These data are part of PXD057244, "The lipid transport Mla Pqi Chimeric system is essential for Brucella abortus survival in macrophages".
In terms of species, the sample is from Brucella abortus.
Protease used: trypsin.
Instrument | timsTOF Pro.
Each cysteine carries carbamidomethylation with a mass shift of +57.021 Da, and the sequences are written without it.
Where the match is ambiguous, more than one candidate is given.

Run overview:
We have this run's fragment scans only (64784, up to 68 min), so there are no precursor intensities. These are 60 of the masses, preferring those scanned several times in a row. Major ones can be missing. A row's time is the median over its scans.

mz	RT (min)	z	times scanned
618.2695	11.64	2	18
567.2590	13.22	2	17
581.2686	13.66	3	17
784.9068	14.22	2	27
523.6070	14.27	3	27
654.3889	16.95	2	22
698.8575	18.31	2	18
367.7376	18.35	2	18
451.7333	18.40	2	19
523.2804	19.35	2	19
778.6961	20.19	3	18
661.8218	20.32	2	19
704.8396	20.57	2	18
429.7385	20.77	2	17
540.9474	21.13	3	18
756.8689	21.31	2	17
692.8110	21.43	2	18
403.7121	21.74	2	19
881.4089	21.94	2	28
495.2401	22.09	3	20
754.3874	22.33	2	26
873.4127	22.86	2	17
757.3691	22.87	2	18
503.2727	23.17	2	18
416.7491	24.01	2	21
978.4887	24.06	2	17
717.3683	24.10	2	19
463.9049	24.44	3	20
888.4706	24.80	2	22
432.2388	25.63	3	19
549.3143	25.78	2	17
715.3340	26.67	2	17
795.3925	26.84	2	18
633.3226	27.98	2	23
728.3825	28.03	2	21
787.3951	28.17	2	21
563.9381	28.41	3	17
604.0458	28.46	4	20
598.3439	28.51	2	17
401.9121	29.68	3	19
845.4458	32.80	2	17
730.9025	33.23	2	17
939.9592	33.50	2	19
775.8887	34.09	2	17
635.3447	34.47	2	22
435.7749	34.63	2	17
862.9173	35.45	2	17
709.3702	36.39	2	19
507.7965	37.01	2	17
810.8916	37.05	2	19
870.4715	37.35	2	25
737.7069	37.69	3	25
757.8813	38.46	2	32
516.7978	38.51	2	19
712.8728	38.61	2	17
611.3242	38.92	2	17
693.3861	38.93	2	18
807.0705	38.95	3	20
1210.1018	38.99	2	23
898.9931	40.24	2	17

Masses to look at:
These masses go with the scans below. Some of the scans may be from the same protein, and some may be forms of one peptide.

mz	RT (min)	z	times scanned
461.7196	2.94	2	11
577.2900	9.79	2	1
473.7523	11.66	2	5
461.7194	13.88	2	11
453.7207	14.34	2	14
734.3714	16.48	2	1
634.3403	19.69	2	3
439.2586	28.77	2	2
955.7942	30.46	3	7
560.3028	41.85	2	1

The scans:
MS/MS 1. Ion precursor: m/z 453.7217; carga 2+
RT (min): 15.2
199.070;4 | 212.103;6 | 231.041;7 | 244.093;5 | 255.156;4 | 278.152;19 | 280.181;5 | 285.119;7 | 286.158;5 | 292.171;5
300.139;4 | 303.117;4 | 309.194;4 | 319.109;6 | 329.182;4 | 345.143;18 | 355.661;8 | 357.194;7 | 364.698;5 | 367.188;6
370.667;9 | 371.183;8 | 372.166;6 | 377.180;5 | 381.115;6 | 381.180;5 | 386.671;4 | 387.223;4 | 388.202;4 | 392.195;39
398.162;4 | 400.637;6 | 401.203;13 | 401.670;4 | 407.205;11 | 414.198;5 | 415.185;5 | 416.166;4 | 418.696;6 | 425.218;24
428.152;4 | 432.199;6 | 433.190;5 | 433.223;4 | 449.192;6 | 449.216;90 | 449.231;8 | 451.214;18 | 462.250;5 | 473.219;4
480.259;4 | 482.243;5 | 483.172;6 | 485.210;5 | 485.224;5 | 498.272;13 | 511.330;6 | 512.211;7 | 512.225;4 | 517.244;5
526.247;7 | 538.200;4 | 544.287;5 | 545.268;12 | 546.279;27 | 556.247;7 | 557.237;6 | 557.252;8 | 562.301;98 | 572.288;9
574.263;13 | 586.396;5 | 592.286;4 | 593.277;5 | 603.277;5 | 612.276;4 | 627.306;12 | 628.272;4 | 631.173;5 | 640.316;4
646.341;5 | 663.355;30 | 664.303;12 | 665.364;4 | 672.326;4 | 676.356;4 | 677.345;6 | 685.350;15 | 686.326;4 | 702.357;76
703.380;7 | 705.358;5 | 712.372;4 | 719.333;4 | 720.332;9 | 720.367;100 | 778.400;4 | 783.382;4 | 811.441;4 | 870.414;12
Putative peptide: DAGTLGNMK
Posterior probability: 0.99
Protein: Antifreeze protein (BruAb1_0651, Q57EA8)
Labelled peaks: b3 244.093, y2 278.152, GTLG internal 329.182, b4 345.143, y3 392.195, y4 449.216, y5-NH3 545.268, y5 562.301, y6 663.355, y7-H2O 702.357, y7 720.367

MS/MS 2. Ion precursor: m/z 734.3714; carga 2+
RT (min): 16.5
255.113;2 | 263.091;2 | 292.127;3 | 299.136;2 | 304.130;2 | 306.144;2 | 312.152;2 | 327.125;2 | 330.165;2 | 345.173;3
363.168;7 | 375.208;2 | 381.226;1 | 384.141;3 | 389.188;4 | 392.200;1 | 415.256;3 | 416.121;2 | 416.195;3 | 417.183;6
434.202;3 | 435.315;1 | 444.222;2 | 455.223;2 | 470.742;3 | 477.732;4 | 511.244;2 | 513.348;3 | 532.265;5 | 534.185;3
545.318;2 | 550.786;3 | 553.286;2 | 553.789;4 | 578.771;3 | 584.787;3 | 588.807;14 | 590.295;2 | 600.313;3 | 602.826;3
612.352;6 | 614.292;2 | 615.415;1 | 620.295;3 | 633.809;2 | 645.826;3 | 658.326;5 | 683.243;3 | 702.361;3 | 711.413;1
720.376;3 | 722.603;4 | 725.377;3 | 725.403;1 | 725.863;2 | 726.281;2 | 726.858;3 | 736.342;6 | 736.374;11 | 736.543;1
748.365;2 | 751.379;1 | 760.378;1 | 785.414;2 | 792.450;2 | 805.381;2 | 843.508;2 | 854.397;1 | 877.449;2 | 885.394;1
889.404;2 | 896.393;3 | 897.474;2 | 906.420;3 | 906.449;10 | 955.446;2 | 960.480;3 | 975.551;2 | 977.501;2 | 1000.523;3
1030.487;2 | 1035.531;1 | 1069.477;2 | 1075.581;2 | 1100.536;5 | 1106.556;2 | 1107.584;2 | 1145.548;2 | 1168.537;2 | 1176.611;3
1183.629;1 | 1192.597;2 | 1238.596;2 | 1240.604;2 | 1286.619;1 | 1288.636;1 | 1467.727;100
Against scan 1, the neutral mass is about 561.30 Da heavier. The peaks in common include scan 1's y3 and y7. Moved by the same mass: scan 1's b3 to 805.381 (b8 here).
Putative peptide: YQAAKDAGTLGNMK
Posterior probability: 0.99
Protein: Antifreeze protein (BruAb1_0651, Q57EA8)
Labelled peaks: b2 292.127, b3 363.168, y3 392.200, b4-H2O 416.195, b4-NH3 417.183, b4 434.202, y11^2 553.286, y12^2 588.807, y7-H2O 702.361, y7 720.376, precursor-NH3^2 725.863, b7 748.365, b8 805.381, b9-NH3 889.404, b9 906.420, y9 906.449, y12 1176.611, precursor 1467.727

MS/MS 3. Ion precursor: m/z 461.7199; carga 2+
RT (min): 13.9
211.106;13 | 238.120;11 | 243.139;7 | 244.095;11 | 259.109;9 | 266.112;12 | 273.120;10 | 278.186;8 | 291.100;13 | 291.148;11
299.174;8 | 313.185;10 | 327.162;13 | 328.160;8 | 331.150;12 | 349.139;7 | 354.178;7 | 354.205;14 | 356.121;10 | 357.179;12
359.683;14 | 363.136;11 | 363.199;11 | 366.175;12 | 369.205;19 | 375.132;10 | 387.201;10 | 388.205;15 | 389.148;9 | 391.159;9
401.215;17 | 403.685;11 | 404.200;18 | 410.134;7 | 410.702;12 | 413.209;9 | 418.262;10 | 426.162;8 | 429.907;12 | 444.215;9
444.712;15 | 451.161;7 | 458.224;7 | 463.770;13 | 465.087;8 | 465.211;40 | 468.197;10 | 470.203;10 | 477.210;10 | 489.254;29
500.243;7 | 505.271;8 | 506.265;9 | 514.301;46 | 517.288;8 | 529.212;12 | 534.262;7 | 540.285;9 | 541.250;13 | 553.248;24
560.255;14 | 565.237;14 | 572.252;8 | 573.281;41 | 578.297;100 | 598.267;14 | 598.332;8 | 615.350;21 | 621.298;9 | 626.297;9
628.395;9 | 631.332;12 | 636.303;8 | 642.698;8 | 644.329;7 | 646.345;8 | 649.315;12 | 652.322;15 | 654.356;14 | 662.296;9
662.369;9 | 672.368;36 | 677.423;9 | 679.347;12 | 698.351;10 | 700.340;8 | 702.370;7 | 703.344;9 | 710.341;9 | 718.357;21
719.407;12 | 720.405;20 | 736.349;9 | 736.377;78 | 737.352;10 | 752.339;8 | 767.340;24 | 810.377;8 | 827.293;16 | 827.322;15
Against scan 1, the neutral mass is about 16.00 Da heavier. Recurring here: scan 1's b3. Moved by the same mass: scan 1's y4 to 465.211, y5 to 578.297, y6 to 679.347, y7 to 736.377.
Putative peptide: DAGTLGNM[Oxidation]K
Posterior probability: 0.99
Protein: Antifreeze protein (BruAb1_0651, Q57EA8)
Labelled peaks: b3 244.095, y7-H2O^2 359.683, y3-NH3 391.159, y4-CH4SO 401.215, y8^2 404.200, b5 458.224, y4 465.211, y5-CH4SO 514.301, y5 578.297, y6-CH4SO 615.350, y7-CH4SO 672.368, y6 679.347, y7-H2O 718.357, y7 736.377

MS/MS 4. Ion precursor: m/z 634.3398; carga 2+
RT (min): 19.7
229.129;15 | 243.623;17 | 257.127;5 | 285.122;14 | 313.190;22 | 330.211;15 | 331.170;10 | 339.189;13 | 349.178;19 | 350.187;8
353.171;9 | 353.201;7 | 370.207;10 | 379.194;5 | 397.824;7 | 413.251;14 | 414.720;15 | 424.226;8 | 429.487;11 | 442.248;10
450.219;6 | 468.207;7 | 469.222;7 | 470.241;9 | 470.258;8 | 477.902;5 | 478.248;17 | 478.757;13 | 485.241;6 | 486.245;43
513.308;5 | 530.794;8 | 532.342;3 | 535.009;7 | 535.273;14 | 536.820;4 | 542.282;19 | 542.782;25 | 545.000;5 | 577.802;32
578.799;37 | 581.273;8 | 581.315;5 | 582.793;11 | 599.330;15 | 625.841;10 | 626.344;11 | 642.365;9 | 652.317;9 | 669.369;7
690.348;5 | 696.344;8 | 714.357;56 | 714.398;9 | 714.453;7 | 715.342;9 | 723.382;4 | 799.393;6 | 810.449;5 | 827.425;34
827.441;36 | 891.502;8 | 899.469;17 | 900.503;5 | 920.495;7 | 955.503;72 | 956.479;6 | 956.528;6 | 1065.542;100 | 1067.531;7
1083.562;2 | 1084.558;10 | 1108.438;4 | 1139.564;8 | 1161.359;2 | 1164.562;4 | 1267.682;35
Putative peptide: LAQGALDLHSSR
Posterior probability: 0.99
Protein: Cobalt-precorrin-5B C(1)-methyltransferase (cbiD, Q57CK0)
Labelled peaks: AQG internal 257.127, b3 313.190, y3-H2O 331.170, b4 370.207, b5-NH3 424.226, y4-NH3 469.222, y9^2 478.248, y4 486.245, y10^2 542.282, y11^2 577.802, y5-H2O 581.315, y5 599.330, b7 669.369, y6-H2O 696.344, y6 714.357, y7 827.441, y9 955.503, y10-H2O 1065.542, y10 1083.562, precursor 1267.682

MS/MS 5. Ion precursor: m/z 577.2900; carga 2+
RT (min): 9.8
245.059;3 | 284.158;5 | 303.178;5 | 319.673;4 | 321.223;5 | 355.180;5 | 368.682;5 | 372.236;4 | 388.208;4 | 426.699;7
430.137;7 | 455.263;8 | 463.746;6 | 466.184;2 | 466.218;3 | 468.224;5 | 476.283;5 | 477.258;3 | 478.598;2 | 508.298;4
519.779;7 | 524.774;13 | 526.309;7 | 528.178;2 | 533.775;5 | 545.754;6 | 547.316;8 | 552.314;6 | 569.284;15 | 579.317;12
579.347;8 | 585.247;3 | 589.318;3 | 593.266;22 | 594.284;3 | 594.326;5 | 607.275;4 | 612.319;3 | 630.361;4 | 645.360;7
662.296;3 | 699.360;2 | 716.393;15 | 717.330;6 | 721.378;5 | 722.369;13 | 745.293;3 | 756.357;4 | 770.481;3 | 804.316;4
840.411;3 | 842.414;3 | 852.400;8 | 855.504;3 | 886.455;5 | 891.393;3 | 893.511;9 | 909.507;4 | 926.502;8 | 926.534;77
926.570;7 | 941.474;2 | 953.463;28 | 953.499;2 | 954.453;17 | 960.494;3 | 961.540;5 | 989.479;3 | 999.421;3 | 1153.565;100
Putative peptide: SLTMKQCSAK
Posterior probability: 0.99
Protein: Antifreeze protein (BruAb1_0651, Q57EA8)
Labelled peaks: b3-H2O 284.158, y7^2 426.699, y8-H2O^2 468.224, y9-H2O^2 524.774, y9^2 533.775, y5 593.266, y6 721.378, y7 852.400, y8 953.463, precursor 1153.565

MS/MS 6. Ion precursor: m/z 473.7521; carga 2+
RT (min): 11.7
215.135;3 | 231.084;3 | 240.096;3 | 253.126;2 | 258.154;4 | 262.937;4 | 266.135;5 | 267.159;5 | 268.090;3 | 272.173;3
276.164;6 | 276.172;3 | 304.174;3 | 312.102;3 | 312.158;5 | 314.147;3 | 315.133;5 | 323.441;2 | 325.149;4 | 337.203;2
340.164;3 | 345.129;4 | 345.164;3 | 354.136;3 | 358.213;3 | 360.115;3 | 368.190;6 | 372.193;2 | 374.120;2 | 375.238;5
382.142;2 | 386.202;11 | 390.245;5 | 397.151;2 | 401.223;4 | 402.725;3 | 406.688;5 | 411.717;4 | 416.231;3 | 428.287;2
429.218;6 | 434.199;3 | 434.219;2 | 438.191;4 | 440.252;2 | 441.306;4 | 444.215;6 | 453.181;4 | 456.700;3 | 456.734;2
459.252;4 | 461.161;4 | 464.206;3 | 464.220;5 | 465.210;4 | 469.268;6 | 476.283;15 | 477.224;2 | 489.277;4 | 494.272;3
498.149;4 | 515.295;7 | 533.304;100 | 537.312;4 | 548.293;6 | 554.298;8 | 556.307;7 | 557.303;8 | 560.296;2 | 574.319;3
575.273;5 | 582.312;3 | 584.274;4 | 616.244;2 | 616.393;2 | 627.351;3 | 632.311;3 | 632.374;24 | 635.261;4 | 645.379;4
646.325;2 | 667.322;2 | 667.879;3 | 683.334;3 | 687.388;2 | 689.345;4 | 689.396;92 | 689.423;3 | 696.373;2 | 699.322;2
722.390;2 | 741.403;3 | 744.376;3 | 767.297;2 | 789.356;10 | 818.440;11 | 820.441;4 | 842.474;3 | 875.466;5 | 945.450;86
Putative peptide: AGEGVGTVTR
Posterior probability: 0.99
Protein: Cobalt-precorrin-5B C(1)-methyltransferase (cbiD, Q57CK0)
Labelled peaks: b3-H2O 240.096, y2-H2O 258.154, y5^2 267.159, y2 276.164, b4 315.133, y3-NH3 358.213, y3 375.238, y4-NH3 459.252, y4 476.283, y5-H2O 515.295, y5 533.304, y6 632.374, y7 689.396, y8 818.440, y9 875.466

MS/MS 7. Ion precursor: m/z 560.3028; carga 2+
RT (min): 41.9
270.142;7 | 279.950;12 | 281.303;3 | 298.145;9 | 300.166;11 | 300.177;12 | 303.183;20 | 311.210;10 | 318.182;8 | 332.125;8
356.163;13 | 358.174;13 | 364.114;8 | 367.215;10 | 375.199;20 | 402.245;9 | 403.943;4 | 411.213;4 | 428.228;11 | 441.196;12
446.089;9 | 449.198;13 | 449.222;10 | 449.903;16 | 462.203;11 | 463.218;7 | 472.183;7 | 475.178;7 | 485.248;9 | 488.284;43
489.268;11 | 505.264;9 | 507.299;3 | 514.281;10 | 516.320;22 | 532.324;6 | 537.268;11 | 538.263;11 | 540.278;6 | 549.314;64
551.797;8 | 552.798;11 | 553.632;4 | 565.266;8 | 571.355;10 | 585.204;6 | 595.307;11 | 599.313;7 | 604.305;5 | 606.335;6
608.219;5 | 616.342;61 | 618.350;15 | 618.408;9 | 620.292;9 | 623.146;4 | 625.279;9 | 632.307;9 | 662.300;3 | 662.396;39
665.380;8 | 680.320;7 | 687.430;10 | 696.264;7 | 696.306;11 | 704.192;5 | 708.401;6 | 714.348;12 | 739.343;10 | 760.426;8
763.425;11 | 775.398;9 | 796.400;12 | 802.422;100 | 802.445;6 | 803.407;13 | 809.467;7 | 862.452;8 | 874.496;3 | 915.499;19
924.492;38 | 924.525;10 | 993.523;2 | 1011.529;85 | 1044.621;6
Putative peptide: GFLWQIAER
Posterior probability: 0.99
Protein: Cobalt-precorrin-5B C(1)-methyltransferase (cbiD, Q57CK0)
Labelled peaks: b3 318.182, y3-NH3 358.174, y3 375.199, LWQ internal 428.228, y4 488.284, y5-NH3 599.313, y5 616.342, y6 802.422, y7 915.499

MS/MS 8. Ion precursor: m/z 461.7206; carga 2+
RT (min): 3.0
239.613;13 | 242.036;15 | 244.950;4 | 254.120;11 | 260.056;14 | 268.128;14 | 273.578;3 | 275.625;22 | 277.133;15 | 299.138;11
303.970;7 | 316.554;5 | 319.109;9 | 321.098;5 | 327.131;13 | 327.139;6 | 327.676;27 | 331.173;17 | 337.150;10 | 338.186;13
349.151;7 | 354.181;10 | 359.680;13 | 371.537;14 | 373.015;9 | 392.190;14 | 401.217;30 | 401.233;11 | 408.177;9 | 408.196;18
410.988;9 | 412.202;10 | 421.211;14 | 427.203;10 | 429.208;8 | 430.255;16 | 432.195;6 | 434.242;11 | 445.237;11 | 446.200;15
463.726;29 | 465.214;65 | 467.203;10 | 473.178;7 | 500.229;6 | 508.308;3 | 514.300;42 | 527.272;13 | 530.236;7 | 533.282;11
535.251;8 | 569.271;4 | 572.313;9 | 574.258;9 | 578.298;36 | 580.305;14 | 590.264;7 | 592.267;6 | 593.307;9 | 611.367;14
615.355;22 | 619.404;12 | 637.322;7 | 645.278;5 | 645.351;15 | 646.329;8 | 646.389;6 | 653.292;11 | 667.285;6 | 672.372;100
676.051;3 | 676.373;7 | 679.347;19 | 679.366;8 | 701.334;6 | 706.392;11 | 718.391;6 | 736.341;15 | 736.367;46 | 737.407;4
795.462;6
The same precursor as scan 3, but 11 min earlier. Shared peaks include that scan's y4, y5, y6 and y7.
Putative peptide: DAGTLGNM[Oxidation]K
Posterior probability: 0.99
Protein: Antifreeze protein (BruAb1_0651, Q57EA8)
Labelled peaks: GNM[Oxidation] internal 319.109, b4-H2O 327.131, y6-H2O^2 331.173, y7-H2O^2 359.680, y4-CH4SO 401.217, y3 408.196, LGNM[Oxidation] internal 432.195, y4 465.214, y5-CH4SO 514.300, y5 578.298, y7-CH4SO 672.372, y6 679.347, y7 736.367

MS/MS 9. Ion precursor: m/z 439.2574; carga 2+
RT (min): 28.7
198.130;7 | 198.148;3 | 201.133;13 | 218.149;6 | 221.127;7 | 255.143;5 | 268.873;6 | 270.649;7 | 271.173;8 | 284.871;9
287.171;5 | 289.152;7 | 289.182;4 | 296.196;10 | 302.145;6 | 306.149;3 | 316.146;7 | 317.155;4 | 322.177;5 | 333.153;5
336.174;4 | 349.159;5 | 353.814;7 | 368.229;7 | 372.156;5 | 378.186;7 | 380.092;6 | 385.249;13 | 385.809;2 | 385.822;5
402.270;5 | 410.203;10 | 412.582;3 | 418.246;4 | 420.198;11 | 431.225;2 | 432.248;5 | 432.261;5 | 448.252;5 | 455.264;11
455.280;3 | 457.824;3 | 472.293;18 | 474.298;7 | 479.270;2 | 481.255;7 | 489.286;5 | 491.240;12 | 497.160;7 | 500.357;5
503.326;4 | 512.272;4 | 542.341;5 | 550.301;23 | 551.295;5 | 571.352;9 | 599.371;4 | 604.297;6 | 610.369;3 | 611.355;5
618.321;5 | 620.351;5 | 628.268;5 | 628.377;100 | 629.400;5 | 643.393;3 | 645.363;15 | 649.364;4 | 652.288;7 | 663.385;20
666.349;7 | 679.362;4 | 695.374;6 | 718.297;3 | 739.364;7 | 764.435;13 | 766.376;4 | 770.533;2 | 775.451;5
Putative peptide: LTIAGGFAK
Posterior probability: 0.90
Protein: Cobalt-precorrin-5B C(1)-methyltransferase (cbiD, Q57CK0)
Labelled peaks: y2 218.149, y6 550.301, y7 663.385, y8 764.435

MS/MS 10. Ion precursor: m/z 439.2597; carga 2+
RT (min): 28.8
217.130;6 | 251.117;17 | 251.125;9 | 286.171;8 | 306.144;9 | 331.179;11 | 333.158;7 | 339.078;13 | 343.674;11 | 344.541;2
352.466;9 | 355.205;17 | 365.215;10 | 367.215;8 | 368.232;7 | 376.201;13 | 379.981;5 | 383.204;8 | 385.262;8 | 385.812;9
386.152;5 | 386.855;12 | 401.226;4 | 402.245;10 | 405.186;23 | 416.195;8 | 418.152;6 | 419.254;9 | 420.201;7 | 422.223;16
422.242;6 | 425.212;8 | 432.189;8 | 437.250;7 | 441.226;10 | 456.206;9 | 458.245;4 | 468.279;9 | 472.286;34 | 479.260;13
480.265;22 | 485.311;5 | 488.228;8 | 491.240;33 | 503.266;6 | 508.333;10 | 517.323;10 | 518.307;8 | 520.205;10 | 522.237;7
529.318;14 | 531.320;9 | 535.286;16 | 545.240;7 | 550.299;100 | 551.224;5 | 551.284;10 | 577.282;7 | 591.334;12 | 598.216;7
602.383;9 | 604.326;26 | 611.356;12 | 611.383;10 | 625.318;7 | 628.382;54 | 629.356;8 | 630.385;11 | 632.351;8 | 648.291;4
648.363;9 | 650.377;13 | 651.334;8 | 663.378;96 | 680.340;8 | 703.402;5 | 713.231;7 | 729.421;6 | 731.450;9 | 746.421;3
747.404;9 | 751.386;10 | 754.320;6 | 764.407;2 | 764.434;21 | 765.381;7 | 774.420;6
The same precursor as scan 9 and at about the same time. Recurring here: that scan's y6, y7 and y8.
Putative peptide: LTIAGGFAK
Posterior probability: 0.99
Protein: Cobalt-precorrin-5B C(1)-methyltransferase (cbiD, Q57CK0)
Labelled peaks: AGGF internal 333.158, y3 365.215, y4 422.242, y5 479.260, y6 550.299, y7 663.378, y8-H2O 746.421, y8-NH3 747.404, y8 764.434

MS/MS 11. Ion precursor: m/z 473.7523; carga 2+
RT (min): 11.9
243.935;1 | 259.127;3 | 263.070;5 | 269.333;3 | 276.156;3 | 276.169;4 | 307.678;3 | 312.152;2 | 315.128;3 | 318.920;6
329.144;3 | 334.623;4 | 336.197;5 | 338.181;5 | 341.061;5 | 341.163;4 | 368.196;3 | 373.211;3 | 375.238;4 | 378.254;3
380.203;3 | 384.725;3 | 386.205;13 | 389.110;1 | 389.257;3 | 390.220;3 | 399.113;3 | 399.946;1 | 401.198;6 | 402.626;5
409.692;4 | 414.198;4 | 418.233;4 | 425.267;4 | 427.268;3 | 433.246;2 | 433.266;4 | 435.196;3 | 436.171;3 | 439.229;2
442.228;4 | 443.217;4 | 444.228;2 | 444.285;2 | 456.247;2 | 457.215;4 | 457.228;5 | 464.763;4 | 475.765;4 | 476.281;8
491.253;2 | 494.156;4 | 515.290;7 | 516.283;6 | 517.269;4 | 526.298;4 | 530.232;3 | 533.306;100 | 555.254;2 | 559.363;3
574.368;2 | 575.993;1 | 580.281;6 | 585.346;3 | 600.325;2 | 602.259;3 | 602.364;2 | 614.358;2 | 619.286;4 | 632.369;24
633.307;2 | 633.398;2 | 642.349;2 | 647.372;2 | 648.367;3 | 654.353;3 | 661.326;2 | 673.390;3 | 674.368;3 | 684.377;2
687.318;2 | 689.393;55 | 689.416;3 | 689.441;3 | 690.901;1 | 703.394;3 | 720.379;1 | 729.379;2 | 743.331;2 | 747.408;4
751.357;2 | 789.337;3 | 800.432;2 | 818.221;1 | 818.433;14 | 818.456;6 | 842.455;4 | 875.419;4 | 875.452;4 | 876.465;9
The same precursor as scan 6 and at about the same time. The peaks in common include that scan's y2, y3, y4, y5, y6, y7, y8 and y9.
Putative peptide: AGEGVGTVTR
Posterior probability: 0.99
Protein: Cobalt-precorrin-5B C(1)-methyltransferase (cbiD, Q57CK0)
Labelled peaks: y2 276.169, b4 315.128, y7-H2O^2 336.197, y3 375.238, a5 386.205, b5 414.198, y4 476.281, y5-H2O 515.290, y5-NH3 516.283, y5 533.306, y6-H2O 614.358, y6 632.369, y7 689.393, y8-H2O 800.432, y8 818.433, y9 875.452

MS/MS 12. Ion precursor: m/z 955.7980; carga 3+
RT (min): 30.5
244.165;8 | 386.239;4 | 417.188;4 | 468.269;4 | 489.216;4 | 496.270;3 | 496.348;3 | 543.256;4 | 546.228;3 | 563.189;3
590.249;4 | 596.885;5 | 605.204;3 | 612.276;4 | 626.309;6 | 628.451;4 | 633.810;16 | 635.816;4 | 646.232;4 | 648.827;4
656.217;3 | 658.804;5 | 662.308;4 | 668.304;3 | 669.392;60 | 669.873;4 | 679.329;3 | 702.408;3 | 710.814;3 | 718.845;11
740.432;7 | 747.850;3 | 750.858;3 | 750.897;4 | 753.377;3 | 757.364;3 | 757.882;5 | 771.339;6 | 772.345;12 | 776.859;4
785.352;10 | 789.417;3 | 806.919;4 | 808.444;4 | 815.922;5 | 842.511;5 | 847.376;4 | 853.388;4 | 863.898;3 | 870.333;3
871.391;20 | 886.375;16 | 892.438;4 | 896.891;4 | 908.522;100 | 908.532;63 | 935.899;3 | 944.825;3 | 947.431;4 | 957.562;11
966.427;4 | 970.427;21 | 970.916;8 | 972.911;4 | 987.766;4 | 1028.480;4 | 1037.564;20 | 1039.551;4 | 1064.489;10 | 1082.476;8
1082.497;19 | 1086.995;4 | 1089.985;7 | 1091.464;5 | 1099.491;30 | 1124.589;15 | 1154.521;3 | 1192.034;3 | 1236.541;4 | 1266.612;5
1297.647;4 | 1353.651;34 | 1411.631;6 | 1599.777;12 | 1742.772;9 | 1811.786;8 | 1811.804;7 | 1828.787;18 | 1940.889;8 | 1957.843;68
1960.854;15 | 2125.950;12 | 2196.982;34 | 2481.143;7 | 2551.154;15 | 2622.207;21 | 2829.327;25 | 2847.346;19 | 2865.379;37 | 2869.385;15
Putative peptide: KAECGPGADPVALSTDGDSEPAAPSVAAPK
Posterior probability: 0.99
Protein: Antifreeze protein (BruAb1_0651, Q57EA8)
Labelled peaks: y2 244.165, y4 386.239, b4 489.216, b5 546.228, b13^2 633.810, y14^2 648.827, y7 669.392, b15-H2O^2 718.845, y8 740.432, y16-H2O^2 747.850, b8 771.339, b16-NH3^2 776.859, b16^2 785.352, b18^2 871.391, b9 886.375, y19^2 892.438, y10 908.522, b20-H2O^2 970.427, b20-NH3^2 970.916, y11 1037.564, b11-H2O 1064.489, b11 1082.497, b23-H2O^2 1089.985, y12 1124.589, b13 1266.612, b14 1353.651, y17 1599.777, b19-NH3 1811.786, b19 1828.787, b20 1957.843, b22 2125.950, b23 2196.982, b27 2551.154, b28 2622.207

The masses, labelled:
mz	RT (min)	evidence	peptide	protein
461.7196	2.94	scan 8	DAGTLGNM[Oxidation]K	Antifreeze protein (Q57EA8)
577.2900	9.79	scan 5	SLTMKQCSAK	Antifreeze protein (Q57EA8)
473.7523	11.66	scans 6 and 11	AGEGVGTVTR	cbiD
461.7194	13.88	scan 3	DAGTLGNM[Oxidation]K	Antifreeze protein (Q57EA8)
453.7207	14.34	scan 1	DAGTLGNMK	Antifreeze protein (Q57EA8)
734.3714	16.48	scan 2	YQAAKDAGTLGNMK	Antifreeze protein (Q57EA8)
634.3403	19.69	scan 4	LAQGALDLHSSR	cbiD
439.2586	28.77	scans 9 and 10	LTIAGGFAK	cbiD
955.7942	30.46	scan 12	KAECGPGADPVALSTDGDSEPAAPSVAAPK	Antifreeze protein (Q57EA8)
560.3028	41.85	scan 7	GFLWQIAER	cbiD

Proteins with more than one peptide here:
- Scans 1, 2, 3, 5, 8 and 12: 4 peptides of Antifreeze protein (BruAb1_0651, Q57EA8). These scans cover residues 39-52, 96-105 and 125-154 of its 216 residues.
- Scans 4, 6, 7, 9, 10 and 11: 4 peptides of Cobalt-precorrin-5B C(1)-methyltransferase (cbiD, Q57CK0). These scans cover residues 108-117, 262-270, 274-285 and 291-299 of its 368 residues.